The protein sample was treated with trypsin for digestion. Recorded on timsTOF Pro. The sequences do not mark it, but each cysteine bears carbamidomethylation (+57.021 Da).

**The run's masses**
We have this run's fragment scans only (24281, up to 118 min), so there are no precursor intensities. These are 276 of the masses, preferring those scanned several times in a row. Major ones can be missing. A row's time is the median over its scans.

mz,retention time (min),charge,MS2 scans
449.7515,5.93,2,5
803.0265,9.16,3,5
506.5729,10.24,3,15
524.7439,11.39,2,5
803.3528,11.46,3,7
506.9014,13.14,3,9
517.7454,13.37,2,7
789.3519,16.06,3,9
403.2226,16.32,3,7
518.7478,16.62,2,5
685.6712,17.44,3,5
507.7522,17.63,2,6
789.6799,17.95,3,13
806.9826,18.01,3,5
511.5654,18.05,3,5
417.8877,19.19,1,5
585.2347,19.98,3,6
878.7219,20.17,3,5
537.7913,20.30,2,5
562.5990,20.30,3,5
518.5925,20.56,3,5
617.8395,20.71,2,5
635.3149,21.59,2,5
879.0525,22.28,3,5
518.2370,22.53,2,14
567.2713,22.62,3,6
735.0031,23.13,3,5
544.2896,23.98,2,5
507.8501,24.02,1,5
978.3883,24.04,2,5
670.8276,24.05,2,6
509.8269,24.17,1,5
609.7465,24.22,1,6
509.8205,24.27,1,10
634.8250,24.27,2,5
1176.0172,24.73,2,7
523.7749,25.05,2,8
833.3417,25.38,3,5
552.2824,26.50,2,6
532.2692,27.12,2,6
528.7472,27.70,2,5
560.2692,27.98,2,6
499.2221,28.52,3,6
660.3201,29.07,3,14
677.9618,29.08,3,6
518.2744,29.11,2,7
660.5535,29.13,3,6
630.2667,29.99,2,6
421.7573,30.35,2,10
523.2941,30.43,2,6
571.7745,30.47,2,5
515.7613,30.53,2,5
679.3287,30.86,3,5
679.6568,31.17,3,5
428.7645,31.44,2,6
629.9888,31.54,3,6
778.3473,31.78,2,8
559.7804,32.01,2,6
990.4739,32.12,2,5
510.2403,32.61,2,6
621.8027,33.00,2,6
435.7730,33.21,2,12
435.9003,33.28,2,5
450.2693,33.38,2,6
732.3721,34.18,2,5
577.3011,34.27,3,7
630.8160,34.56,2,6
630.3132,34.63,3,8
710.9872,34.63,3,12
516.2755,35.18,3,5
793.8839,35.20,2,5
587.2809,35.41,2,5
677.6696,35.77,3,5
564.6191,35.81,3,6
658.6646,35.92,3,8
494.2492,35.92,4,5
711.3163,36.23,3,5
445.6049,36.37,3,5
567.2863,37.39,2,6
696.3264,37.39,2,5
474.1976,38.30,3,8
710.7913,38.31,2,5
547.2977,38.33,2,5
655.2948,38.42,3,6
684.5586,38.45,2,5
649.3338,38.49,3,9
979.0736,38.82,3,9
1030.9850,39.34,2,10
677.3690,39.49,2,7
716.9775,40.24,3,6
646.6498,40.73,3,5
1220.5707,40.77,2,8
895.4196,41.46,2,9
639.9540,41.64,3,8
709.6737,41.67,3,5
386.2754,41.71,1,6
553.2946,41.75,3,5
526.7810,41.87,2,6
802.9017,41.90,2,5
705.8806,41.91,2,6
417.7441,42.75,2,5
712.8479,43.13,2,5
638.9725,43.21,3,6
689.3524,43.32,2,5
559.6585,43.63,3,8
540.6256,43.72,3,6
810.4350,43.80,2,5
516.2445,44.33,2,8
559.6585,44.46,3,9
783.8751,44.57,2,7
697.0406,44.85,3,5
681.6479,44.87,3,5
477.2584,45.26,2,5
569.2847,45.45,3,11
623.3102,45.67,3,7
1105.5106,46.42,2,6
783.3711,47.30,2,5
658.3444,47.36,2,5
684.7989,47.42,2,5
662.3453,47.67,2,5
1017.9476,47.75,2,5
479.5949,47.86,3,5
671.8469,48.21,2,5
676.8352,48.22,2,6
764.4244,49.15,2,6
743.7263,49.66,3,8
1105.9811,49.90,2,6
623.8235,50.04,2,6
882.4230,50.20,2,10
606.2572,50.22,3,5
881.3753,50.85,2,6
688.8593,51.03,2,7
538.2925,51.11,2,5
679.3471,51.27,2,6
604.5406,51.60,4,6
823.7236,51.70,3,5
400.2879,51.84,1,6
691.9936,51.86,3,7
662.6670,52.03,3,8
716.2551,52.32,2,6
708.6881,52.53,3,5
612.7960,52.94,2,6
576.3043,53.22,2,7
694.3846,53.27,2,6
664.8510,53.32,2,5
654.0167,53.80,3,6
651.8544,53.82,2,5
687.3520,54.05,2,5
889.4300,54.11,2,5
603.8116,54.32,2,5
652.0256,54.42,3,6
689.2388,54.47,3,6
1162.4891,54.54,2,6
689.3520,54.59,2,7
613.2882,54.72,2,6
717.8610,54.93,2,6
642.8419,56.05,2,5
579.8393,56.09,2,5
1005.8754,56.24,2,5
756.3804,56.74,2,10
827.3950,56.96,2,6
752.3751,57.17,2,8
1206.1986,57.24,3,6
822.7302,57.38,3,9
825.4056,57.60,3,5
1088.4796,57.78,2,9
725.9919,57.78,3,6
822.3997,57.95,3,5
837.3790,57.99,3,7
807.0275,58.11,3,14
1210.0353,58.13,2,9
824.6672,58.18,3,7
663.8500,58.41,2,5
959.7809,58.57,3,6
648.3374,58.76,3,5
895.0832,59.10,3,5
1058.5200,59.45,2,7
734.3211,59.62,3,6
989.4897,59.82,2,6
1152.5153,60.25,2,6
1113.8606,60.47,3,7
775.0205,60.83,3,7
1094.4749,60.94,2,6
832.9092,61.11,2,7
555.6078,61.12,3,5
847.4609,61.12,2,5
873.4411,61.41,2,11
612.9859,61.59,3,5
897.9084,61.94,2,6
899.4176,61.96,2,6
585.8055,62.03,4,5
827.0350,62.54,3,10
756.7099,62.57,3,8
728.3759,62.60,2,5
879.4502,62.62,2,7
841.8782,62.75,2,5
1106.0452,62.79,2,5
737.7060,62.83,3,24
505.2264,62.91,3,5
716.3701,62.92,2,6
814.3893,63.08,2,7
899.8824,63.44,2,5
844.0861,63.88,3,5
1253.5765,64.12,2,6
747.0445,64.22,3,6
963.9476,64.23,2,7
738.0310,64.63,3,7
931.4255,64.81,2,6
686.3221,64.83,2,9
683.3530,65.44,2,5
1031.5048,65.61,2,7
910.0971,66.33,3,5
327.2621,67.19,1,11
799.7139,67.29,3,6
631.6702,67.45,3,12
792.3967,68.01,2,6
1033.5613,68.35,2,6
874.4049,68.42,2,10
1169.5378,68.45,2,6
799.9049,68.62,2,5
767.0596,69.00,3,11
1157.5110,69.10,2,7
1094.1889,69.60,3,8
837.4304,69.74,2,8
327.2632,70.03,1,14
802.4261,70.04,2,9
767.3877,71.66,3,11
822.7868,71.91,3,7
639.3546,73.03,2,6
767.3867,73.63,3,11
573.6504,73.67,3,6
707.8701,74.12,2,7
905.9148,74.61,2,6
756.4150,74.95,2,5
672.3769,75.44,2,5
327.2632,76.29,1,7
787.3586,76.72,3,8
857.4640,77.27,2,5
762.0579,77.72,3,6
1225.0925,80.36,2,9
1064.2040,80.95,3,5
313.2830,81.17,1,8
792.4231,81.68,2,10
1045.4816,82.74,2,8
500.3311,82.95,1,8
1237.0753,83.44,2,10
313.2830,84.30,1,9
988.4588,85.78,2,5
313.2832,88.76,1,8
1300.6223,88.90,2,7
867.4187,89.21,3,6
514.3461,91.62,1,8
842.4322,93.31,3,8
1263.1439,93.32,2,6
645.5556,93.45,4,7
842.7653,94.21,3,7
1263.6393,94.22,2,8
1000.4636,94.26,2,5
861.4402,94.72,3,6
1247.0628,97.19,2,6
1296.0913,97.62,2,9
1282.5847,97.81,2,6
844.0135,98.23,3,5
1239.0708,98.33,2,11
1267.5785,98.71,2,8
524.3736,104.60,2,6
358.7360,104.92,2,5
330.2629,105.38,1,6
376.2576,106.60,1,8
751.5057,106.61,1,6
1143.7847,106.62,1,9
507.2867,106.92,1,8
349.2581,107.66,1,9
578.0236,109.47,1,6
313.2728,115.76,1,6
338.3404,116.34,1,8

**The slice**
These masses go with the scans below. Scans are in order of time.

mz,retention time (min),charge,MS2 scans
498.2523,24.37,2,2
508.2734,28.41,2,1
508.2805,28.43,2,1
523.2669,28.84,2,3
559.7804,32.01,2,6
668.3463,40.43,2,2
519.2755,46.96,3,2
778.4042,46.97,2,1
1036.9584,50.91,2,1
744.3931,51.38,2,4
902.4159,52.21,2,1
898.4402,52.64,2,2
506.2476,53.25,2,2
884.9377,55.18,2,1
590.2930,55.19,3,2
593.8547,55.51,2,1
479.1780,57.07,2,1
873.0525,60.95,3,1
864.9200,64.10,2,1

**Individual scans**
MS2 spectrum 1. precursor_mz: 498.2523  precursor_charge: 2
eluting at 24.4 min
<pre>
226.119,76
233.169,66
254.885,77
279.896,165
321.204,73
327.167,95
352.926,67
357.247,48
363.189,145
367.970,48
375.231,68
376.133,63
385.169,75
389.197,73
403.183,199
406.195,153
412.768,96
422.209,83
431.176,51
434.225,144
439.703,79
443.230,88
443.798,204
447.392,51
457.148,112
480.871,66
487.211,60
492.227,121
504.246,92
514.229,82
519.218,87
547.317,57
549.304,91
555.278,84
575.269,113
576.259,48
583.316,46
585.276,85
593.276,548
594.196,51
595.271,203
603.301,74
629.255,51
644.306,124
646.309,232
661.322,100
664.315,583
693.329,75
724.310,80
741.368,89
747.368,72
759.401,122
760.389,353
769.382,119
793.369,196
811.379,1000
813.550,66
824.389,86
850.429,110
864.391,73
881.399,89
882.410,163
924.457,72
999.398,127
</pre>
What each peak is: 363.189 = y(3)+, 492.227 = y(4)+, 593.276 = y(5)+, 664.315 = y(6)+, 811.379 = y(7)+, 406.195 = y(7)++, 924.457 = y(8)+, 575.269 = y(5)-H2O+, 576.259 = y(5)-NH3+, 646.309 = y(6)-H2O+, 793.369 = y(7)-H2O+, 403.183 = int(ATET)
Call: AIFATETDK
Match confidence: 0.99

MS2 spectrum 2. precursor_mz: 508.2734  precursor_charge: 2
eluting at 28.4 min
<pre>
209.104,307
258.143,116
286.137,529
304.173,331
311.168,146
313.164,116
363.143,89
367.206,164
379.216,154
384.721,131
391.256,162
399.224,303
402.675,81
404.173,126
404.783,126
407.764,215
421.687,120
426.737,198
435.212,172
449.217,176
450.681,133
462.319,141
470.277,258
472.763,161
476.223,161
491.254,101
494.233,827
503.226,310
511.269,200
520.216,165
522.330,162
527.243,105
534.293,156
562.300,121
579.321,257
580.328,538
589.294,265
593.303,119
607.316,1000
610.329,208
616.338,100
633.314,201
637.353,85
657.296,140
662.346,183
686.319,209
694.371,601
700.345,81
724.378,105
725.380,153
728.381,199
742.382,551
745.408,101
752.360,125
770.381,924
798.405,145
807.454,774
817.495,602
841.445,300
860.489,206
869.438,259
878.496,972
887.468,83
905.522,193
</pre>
What each peak is: 522.330 = y(4)+, 637.353 = y(5)+, 694.371 = y(6)+, 807.454 = y(7)+, 878.496 = y(8)+, 209.104 = b(2)+, 379.216 = b(4)+, 494.233 = b(5)+, 607.316 = b(6)+, 770.381 = b(7)+, 869.438 = b(8)+, 860.489 = y(8)-H2O+, 304.173 = b(3)-H2O+, 476.223 = b(5)-H2O+, 752.360 = b(7)-H2O+, 579.321 = a(6)+, 742.382 = a(7)+, 286.137 = int(LGD), 399.224 = int(LGDL)
Call: HALGDLYVK
Match confidence: 0.90

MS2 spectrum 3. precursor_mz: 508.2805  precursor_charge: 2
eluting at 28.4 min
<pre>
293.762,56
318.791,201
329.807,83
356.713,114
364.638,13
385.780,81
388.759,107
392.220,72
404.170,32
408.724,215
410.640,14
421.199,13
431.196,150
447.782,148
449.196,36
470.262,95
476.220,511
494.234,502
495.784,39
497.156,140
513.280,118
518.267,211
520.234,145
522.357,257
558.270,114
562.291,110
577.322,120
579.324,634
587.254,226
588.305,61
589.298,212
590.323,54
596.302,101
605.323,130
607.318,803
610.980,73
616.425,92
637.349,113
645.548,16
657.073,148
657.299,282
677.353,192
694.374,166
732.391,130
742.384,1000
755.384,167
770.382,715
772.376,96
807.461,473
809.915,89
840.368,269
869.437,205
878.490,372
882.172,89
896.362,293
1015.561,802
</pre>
The same precursor as scan 2 and at about the same time. The peaks in common include scan 2's b(5)+, b(6)+, b(7)+, b(8)+, y(5)+, y(6)+, y(7)+ and y(8)+.
What each peak is: 637.349 = y(5)+, 694.374 = y(6)+, 807.461 = y(7)+, 878.490 = y(8)+, 494.234 = b(5)+, 607.318 = b(6)+, 770.382 = b(7)+, 869.437 = b(8)+, 392.220 = y(3)-NH3+, 677.353 = y(6)-NH3+, 476.220 = b(5)-H2O+, 589.298 = b(6)-H2O+, 579.324 = a(6)+, 742.384 = a(7)+
Call: HALGDLYVK
Match confidence: 0.99

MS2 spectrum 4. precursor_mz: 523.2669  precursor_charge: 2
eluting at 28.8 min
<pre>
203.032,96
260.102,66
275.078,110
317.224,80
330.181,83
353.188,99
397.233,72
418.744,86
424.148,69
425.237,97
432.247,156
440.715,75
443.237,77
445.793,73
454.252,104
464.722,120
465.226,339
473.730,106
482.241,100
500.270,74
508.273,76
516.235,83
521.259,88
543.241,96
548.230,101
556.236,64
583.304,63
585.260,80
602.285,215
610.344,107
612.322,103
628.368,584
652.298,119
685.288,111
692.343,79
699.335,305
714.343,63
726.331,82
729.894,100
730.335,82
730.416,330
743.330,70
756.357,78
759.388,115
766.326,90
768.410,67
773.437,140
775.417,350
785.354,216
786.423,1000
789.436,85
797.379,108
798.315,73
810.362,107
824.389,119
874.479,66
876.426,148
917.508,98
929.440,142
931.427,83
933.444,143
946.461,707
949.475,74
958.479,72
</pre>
What each peak is: 317.224 = y(3)+, 432.247 = y(4)+, 628.368 = y(6)+, 786.423 = y(8)+, 946.461 = y(9)+, 473.730 = y(9)++, 260.102 = b(2)+, 610.344 = y(6)-H2O+, 768.410 = y(8)-H2O+, 929.440 = y(9)-NH3+, 464.722 = y(9)-H2O++, 465.226 = y(9)-NH3++, 824.389 = b(8)-H2O+, 425.237 = int(PVDL)
Call: VCGTPVDLGK
Match confidence: 0.99

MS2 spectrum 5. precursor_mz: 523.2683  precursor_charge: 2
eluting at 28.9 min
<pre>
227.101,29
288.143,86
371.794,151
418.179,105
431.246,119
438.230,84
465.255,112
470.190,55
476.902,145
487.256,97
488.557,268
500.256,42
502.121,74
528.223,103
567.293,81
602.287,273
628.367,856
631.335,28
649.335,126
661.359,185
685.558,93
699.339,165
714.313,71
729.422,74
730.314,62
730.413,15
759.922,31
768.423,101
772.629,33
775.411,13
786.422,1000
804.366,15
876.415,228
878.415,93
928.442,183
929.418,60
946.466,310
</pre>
The same precursor as scan 4 and at about the same time. Shared peaks include scan 4's y(6)+, y(8)+ and y(9)+.
What each peak is: 628.367 = y(6)+, 729.422 = y(7)+, 786.422 = y(8)+, 946.466 = y(9)+, 418.179 = b(4)+, 768.423 = y(8)-H2O+, 928.442 = y(9)-H2O+
Call: VCGTPVDLGK
Match confidence: 0.90

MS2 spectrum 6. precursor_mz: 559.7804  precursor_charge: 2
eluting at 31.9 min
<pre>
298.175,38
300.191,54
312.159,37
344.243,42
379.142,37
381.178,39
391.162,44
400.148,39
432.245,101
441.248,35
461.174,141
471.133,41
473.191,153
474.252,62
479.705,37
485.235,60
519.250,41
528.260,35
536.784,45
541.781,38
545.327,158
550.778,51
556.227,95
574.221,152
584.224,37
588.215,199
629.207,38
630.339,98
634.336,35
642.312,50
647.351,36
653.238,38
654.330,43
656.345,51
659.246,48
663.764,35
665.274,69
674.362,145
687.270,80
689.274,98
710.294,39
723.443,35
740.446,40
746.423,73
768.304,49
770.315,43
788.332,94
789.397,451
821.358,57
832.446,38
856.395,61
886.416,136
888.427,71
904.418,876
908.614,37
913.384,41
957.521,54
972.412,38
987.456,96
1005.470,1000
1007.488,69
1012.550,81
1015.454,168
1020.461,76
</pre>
What each peak is: 432.245 = y(4)+, 545.327 = y(5)+, 674.362 = y(6)+, 789.397 = y(7)+, 904.418 = y(8)+, 1005.470 = y(9)+, 300.191 = y(3)-NH3+, 886.416 = y(8)-H2O+, 987.456 = y(9)-H2O+, 312.159 = b(3)-H2O+, 556.227 = b(5)-H2O+, 550.778 = precursor-H2O++
Call: LTDDEIDVAK
Match confidence: 0.99

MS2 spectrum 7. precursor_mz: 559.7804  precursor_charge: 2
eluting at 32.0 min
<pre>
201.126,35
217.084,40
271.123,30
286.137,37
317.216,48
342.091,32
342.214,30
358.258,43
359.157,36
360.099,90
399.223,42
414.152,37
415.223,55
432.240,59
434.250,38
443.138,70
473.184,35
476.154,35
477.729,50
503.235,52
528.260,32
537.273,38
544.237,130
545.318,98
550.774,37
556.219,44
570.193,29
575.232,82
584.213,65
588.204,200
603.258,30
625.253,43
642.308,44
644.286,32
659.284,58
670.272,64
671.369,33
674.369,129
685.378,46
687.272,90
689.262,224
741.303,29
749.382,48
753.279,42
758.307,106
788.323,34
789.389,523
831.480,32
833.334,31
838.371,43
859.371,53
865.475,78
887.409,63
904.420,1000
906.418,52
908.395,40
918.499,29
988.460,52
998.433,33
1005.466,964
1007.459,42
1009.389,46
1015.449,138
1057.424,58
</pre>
The same precursor as scan 6 and at about the same time. Shared peaks include that scan's y(4)+, y(5)+, y(6)+, y(7)+, y(8)+ and y(9)+.
What each peak is: 317.216 = y(3)+, 432.240 = y(4)+, 545.318 = y(5)+, 674.369 = y(6)+, 789.389 = y(7)+, 904.420 = y(8)+, 1005.466 = y(9)+, 503.235 = y(9)++, 201.126 = y(2)-NH3+, 415.223 = y(4)-NH3+, 887.409 = y(8)-NH3+, 556.219 = b(5)-H2O+, 550.774 = precursor-H2O++, 286.137 = int(DVA), 342.091 = int(DDE-H2O), 360.099 = int(DDE), 399.223 = int(IDVA), 473.184 = int(DDEI)
Call: LTDDEIDVAK
Match confidence: 0.99

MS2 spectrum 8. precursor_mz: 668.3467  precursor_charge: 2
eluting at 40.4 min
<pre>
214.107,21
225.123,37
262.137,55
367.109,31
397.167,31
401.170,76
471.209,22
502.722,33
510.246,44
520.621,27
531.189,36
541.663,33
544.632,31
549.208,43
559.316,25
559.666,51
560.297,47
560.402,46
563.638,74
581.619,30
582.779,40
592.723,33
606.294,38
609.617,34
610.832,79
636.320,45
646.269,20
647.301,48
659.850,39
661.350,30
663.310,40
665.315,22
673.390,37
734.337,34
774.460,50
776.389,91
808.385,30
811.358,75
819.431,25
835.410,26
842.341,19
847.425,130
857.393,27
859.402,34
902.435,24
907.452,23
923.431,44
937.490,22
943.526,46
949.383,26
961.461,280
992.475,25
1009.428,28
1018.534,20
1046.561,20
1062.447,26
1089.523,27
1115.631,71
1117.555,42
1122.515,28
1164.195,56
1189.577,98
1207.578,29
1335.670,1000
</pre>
What each peak is: 262.137 = y(2)+, 560.297 = y(5)+, 673.390 = y(6)+, 610.832 = y(10)++, 401.170 = b(3)+, 663.310 = b(5)+, 776.389 = b(6)+, 847.425 = b(7)+, 961.461 = b(8)+, 1189.577 = b(10)+, 1046.561 = y(9)-H2O+, 646.269 = b(5)-NH3+, 819.431 = a(7)+
Call: DREYVLANLDK
Match confidence: 0.99

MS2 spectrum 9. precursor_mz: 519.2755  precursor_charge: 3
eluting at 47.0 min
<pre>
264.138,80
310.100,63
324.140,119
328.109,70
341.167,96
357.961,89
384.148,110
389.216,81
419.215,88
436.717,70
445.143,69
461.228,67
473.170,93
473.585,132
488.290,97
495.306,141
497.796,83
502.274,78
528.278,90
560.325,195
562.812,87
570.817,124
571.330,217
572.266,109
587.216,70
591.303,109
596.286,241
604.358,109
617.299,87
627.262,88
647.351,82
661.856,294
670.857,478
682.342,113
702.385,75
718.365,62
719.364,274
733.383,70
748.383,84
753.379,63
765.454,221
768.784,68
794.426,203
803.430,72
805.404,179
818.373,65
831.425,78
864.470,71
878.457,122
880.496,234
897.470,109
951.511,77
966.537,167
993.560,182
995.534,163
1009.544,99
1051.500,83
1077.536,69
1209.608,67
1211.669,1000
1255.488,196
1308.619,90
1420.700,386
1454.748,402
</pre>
What each peak is: 765.454 = y(6)+, 993.560 = y(8)+, 570.817 = y(9)++, 1211.669 = y(10)+, 670.857 = y(11)++, 1454.748 = y(12)+, 661.856 = y(11)-H2O++, 719.364 = y(12)-NH3++, 328.109 = b(3)-NH3+, 596.286 = b(10)-H2O++
Call: TNEAFIDRVYTVK
Match confidence: 0.99

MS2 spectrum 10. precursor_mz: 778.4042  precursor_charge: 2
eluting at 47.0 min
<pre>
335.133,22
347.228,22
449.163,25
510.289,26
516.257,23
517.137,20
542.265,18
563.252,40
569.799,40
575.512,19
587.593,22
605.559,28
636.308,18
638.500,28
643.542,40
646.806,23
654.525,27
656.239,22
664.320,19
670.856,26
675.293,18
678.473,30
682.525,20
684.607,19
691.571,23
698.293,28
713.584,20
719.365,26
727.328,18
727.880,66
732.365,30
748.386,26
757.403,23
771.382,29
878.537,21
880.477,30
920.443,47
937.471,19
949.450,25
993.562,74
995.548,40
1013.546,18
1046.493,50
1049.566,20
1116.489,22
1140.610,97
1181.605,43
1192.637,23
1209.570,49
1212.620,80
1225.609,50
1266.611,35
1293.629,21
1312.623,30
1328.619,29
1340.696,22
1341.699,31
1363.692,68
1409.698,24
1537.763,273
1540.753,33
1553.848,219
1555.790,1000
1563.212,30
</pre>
What each peak is: 347.228 = y(3)+, 510.289 = y(4)+, 880.477 = y(7)+, 993.562 = y(8)+, 1140.610 = y(9)+, 1340.696 = y(11)+, 670.856 = y(11)++, 727.880 = y(12)++, 563.252 = b(5)+, 1209.570 = b(10)+, 1409.698 = b(12)+, 719.365 = y(12)-NH3++, 1293.629 = b(11)-NH3+, 646.806 = b(11)-H2O++, 1555.790 = precursor+, 1341.699 = y(11)+ M+1
Call: TNEAFIDRVYTVK
Match confidence: 0.90

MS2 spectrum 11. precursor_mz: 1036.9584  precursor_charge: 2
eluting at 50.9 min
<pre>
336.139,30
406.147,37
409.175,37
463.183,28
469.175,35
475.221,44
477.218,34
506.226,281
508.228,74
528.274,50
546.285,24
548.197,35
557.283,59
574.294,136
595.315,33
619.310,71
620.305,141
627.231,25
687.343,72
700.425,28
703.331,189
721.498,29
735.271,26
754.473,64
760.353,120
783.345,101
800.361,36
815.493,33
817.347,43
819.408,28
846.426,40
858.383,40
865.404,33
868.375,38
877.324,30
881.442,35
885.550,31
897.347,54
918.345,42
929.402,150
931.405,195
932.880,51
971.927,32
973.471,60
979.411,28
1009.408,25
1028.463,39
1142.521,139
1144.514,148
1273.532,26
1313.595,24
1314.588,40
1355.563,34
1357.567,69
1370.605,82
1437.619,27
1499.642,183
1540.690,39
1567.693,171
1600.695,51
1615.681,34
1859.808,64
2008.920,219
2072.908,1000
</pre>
What each peak is: 929.402 = y(7)+, 1028.463 = y(8)+, 1142.521 = y(9)+, 1313.595 = y(11)+, 1370.605 = y(12)+, 1499.642 = y(13)+, 475.221 = b(4)+, 574.294 = b(5)+, 703.331 = b(6)+, 760.353 = b(7)+, 931.405 = b(9)+, 1144.514 = b(11)+
Call: VLM(ox)DVEGGNNVMYLPM(diox)DK
Match confidence: 0.20
Other contenders: VLM(ox)DVEGGNNVM(diox)YLPMDK - 0.15; none of these - 0.65
Localization is not certain.

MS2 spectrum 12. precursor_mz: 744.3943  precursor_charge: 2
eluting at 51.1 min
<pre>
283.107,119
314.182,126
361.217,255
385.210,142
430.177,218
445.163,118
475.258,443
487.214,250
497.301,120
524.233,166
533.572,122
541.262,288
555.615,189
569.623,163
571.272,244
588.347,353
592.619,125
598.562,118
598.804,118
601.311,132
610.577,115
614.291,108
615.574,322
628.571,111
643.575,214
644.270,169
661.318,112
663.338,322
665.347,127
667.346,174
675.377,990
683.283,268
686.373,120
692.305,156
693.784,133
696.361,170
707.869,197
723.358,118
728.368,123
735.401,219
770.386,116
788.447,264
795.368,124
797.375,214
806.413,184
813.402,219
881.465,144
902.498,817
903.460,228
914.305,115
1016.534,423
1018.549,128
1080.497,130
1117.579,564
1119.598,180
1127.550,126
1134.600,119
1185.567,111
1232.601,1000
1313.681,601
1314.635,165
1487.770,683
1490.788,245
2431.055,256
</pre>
What each peak is: 361.217 = y(3)+, 475.258 = y(4)+, 588.347 = y(5)+, 675.377 = y(6)+, 788.447 = y(7)+, 902.498 = y(8)+, 1016.534 = y(9)+, 1117.579 = y(10)+, 1232.601 = y(11)+, 813.402 = b(8)+, 1127.550 = b(11)+, 1313.681 = b(13)+, 1314.635 = y(12)-NH3+, 683.283 = b(7)-NH3+, 735.401 = precursor-H2O++, 1487.770 = precursor+, 445.163 = int(DTNN)
Call: GVVDTNNLSLNVSR
Match confidence: 0.99

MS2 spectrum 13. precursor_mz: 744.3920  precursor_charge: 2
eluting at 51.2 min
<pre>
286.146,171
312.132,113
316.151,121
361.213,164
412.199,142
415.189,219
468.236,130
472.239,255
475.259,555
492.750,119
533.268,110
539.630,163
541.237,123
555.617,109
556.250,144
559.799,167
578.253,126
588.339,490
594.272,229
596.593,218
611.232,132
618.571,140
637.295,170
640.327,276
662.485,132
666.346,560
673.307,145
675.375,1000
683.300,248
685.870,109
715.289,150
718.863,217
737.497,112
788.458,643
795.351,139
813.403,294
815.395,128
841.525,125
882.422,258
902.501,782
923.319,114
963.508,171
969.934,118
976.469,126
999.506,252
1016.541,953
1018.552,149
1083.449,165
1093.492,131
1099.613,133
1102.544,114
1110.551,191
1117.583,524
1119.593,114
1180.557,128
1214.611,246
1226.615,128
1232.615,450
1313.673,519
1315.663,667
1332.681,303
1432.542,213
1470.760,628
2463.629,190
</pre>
Same precursor as scan 12 and at about the same time. Shared peaks include that scan's y(4)+, y(5)+, y(6)+, y(7)+, y(8)+, y(9)+, y(10)+ and y(11)+.
What each peak is: 361.213 = y(3)+, 475.259 = y(4)+, 588.339 = y(5)+, 675.375 = y(6)+, 788.458 = y(7)+, 902.501 = y(8)+, 1016.541 = y(9)+, 1117.583 = y(10)+, 1232.615 = y(11)+, 666.346 = y(12)++, 472.239 = b(5)+, 813.403 = b(8)+, 1226.615 = b(12)+, 1313.673 = b(13)+, 999.506 = y(9)-NH3+, 1214.611 = y(11)-H2O+, 683.300 = b(7)-NH3+, 882.422 = b(9)-H2O+, 316.151 = int(VDT)
Call: GVVDTNNLSLNVSR
Match confidence: 0.99

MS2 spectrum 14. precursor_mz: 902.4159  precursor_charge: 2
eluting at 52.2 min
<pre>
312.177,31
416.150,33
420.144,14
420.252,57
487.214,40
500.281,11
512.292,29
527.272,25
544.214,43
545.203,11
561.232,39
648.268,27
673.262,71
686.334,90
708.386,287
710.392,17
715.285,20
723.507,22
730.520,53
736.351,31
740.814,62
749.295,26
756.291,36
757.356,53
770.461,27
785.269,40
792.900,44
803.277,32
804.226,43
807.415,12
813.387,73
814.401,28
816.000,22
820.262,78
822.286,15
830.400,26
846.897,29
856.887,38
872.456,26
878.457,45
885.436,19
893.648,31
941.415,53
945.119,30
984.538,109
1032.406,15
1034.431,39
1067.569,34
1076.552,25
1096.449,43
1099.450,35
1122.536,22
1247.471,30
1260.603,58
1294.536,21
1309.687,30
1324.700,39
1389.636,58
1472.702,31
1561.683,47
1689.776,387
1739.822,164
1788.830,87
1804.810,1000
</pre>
What each peak is: 708.386 = y(6)+, 984.538 = y(8)+, 1260.603 = y(10)+, 1689.776 = y(14)+, 416.150 = b(5)+, 544.214 = b(6)+, 673.262 = b(7)+, 1096.449 = b(10)+, 1294.536 = b(12)+, 1067.569 = y(9)-CH4SO+, 686.334 = y(11)-NH3++, 756.291 = b(8)-CH4SO+, 803.277 = b(8)-NH3+
Call: GGPGM(ox)QEM(ox)LYPTSYIK
Match confidence: 0.90

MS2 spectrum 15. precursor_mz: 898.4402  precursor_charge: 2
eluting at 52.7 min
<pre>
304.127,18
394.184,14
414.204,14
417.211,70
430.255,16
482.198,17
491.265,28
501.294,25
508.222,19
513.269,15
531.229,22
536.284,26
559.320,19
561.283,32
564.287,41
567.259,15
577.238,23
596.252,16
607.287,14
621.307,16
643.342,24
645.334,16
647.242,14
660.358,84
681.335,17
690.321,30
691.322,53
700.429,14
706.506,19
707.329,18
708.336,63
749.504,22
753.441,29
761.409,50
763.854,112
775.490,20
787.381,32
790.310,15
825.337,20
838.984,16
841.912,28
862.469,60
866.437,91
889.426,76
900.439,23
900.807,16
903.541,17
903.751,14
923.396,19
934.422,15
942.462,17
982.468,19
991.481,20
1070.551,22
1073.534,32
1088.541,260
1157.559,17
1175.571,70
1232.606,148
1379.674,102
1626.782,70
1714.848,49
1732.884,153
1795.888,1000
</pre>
What each peak is: 559.320 = y(6)+, 660.358 = y(7)+, 761.409 = y(8)+, 862.469 = y(9)+, 1088.541 = y(11)+, 1175.571 = y(12)+, 1232.606 = y(13)+, 1379.674 = y(14)+, 763.854 = y(15)++, 841.912 = y(17)++, 417.211 = b(4)+, 564.287 = b(5)+, 621.307 = b(6)+, 708.336 = b(7)+, 934.422 = b(9)+, 643.342 = y(7)-NH3+, 1070.551 = y(11)-H2O+, 1157.559 = y(12)-H2O+, 681.335 = y(14)-H2O++, 690.321 = b(7)-H2O+, 787.381 = b(8)-H2O+, 536.284 = a(5)+, 889.426 = precursor-H2O++, 1795.888 = precursor+
Call: IGVM(ox)FGSPETTTGGNALK
Match confidence: 0.99

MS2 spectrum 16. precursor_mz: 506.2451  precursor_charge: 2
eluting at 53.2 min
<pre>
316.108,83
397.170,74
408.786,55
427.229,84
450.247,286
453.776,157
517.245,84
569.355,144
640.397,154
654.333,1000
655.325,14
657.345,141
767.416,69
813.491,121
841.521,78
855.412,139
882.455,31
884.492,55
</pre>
What each peak is: 450.247 = y(4)+, 654.333 = y(6)+, 767.416 = y(7)+, 882.455 = y(8)+, 397.170 = b(4)-H2O+
Call: EDIGFAGFR
Match confidence: 0.99

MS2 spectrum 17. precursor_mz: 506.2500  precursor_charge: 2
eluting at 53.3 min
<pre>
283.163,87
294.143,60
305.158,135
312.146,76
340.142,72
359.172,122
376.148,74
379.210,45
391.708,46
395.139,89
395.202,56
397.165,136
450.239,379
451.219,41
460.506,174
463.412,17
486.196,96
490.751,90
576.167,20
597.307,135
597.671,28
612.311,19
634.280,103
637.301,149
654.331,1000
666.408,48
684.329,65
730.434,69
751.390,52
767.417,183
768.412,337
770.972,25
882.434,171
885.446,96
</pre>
Same precursor as scan 16 and at about the same time. The peaks in common include scan 16's y(4)+, y(6)+ and y(7)+.
What each peak is: 379.210 = y(3)+, 450.239 = y(4)+, 597.307 = y(5)+, 654.331 = y(6)+, 767.417 = y(7)+, 882.434 = y(8)+, 305.158 = y(2)-NH3+, 637.301 = y(6)-NH3+, 340.142 = b(3)-H2O+, 397.165 = b(4)-H2O+
Call: EDIGFAGFR
Match confidence: 0.99

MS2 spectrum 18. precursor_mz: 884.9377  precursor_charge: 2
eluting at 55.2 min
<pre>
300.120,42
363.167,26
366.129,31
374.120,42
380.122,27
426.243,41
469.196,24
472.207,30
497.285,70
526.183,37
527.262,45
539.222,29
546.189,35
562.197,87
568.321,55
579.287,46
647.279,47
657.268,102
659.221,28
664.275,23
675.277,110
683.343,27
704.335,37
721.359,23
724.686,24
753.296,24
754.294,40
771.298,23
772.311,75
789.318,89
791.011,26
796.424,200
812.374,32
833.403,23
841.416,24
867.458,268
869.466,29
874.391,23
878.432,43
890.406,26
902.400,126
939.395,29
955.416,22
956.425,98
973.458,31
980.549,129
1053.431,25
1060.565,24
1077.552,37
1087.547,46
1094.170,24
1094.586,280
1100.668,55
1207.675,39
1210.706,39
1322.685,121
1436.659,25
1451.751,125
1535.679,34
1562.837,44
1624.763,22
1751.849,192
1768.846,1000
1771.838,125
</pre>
What each peak is: 426.243 = y(4)+, 497.285 = y(5)+, 568.321 = y(6)+, 683.343 = y(7)+, 796.424 = y(8)+, 867.458 = y(9)+, 980.549 = y(10)+, 1094.586 = y(11)+, 1207.675 = y(12)+, 1322.685 = y(13)+, 1451.751 = y(14)+, 841.416 = y(16)++, 562.197 = b(5)+, 675.277 = b(6)+, 789.318 = b(7)+, 902.400 = b(8)+, 973.458 = b(9)+, 1077.552 = y(11)-NH3+, 300.120 = b(3)-H2O+, 657.268 = b(6)-H2O+, 771.298 = b(7)-H2O+, 772.311 = b(7)-NH3+, 955.416 = b(9)-H2O+, 956.425 = b(9)-NH3+, 647.279 = a(6)+, 374.120 = int(EED)
Call: STEEDINLALDAAHAAK
Match confidence: 0.99

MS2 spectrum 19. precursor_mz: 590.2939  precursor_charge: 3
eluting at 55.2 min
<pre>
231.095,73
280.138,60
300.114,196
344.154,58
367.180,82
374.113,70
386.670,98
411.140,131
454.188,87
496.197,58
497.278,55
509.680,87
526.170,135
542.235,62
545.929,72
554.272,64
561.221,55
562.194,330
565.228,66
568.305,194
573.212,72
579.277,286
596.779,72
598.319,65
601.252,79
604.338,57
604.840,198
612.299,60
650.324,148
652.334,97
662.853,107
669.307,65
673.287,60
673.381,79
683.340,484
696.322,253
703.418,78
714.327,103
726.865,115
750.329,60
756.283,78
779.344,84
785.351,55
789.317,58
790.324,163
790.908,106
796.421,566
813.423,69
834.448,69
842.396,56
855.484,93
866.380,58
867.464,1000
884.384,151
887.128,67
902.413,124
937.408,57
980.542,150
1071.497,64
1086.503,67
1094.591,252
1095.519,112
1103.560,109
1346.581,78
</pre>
Same neutral mass as scan 18, at another charge and at about the same time. Recurring here: that scan's b(7)+, b(8)+, y(5)+, y(7)+, y(8)+, y(9)+, y(10)+ and y(11)+.
What each peak is: 497.278 = y(5)+, 683.340 = y(7)+, 796.421 = y(8)+, 867.464 = y(9)+, 980.542 = y(10)+, 1094.591 = y(11)+, 604.338 = y(12)++, 562.194 = b(5)+, 789.317 = b(7)+, 902.413 = b(8)+, 300.114 = b(3)-H2O+, 884.384 = b(8)-H2O+, 231.095 = int(TE), 280.138 = int(AAH), 374.113 = int(EED)
Call: STEEDINLALDAAHAAK
Match confidence: 0.99

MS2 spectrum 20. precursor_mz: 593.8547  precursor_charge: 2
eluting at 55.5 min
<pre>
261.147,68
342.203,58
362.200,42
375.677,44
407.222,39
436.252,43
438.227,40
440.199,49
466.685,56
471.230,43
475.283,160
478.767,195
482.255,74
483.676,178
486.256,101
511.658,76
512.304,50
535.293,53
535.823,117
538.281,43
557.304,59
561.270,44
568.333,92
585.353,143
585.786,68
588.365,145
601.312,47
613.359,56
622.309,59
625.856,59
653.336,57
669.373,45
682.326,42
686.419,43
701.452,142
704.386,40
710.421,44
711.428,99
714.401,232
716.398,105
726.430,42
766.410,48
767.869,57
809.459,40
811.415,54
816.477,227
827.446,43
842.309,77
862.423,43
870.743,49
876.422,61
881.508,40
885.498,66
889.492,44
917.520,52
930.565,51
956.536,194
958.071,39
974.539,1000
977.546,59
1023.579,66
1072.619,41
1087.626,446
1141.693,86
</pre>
What each peak is: 362.200 = y(3)+, 475.283 = y(4)+, 588.365 = y(5)+, 701.452 = y(6)+, 816.477 = y(7)+, 917.520 = y(8)+, 974.539 = y(9)+, 1087.626 = y(10)+, 486.256 = b(5)+, 956.536 = y(9)-H2O+, 478.767 = y(9)-H2O++
Call: VLGTDIILTNK
Match confidence: 0.99

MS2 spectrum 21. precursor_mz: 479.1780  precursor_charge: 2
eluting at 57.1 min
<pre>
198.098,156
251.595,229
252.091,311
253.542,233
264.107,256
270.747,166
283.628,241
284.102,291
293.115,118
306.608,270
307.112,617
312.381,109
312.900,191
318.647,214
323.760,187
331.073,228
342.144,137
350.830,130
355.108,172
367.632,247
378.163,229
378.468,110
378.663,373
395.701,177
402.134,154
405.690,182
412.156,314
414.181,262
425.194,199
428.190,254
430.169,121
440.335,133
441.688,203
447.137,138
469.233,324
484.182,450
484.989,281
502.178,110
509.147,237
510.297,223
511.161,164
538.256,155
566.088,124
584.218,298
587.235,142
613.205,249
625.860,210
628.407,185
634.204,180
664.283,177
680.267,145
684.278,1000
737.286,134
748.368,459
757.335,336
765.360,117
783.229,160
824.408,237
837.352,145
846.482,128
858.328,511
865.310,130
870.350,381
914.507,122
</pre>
What each peak is: no ion series assigned
Call: no peptide assigned

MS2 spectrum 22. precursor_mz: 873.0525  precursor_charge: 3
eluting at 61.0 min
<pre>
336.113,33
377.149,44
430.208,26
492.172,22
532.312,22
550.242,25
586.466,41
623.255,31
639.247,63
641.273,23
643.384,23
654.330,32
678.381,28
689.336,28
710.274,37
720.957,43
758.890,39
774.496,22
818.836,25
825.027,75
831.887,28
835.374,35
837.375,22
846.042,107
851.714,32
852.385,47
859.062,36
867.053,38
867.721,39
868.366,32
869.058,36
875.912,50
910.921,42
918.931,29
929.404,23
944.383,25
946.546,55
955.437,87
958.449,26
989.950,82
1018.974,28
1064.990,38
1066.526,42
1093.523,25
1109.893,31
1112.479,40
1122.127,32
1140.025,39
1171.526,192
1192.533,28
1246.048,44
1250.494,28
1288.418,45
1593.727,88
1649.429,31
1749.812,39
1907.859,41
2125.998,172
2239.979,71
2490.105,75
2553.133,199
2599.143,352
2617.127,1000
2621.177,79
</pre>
What each peak is: no ion series assigned
Call: unassigned

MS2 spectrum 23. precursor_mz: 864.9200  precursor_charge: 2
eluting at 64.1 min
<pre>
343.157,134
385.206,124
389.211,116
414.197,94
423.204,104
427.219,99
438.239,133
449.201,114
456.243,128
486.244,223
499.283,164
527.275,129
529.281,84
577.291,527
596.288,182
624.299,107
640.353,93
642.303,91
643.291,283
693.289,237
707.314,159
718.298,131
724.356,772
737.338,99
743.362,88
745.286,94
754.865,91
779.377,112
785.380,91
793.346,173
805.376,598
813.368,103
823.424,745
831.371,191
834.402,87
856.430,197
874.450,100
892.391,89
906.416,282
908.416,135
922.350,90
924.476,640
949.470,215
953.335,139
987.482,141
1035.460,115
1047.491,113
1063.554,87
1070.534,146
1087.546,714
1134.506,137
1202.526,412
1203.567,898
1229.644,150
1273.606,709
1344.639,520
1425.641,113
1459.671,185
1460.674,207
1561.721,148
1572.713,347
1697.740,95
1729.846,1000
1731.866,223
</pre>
What each peak is: 389.211 = y(3)+, 577.291 = y(5)+, 724.356 = y(6)+, 823.424 = y(7)+, 924.476 = y(8)+, 1087.546 = y(9)+, 1273.606 = y(11)+, 1344.639 = y(12)+, 1459.671 = y(13)+, 385.206 = b(4)+, 456.243 = b(5)+, 527.275 = b(6)+, 642.303 = b(7)+, 805.376 = b(8)+, 906.416 = b(9)+, 1070.534 = y(9)-NH3+, 438.239 = b(5)-H2O+, 624.299 = b(7)-H2O+, 987.482 = b(10)-H2O+, 499.283 = a(6)+, 1460.674 = y(13)+ M+1
Call: GVIDAADYTVFSTNQK
Match confidence: 0.99

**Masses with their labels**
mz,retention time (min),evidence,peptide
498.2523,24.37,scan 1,AIFATETDK
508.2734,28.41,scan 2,HALGDLYVK
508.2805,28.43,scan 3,HALGDLYVK
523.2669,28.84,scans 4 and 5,VCGTPVDLGK
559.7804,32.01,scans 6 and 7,LTDDEIDVAK
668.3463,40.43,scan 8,DREYVLANLDK
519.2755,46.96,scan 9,TNEAFIDRVYTVK
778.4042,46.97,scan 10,TNEAFIDRVYTVK
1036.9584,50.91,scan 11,VLM(ox)DVEGGNNVMYLPM(diox)DK (only a guess)
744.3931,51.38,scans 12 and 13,GVVDTNNLSLNVSR
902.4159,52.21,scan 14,GGPGM(ox)QEM(ox)LYPTSYIK
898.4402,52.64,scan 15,IGVM(ox)FGSPETTTGGNALK
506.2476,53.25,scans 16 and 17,EDIGFAGFR
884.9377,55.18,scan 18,STEEDINLALDAAHAAK
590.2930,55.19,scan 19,STEEDINLALDAAHAAK
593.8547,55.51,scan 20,VLGTDIILTNK
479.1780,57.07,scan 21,unassigned
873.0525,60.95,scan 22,unassigned
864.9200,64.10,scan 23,GVIDAADYTVFSTNQK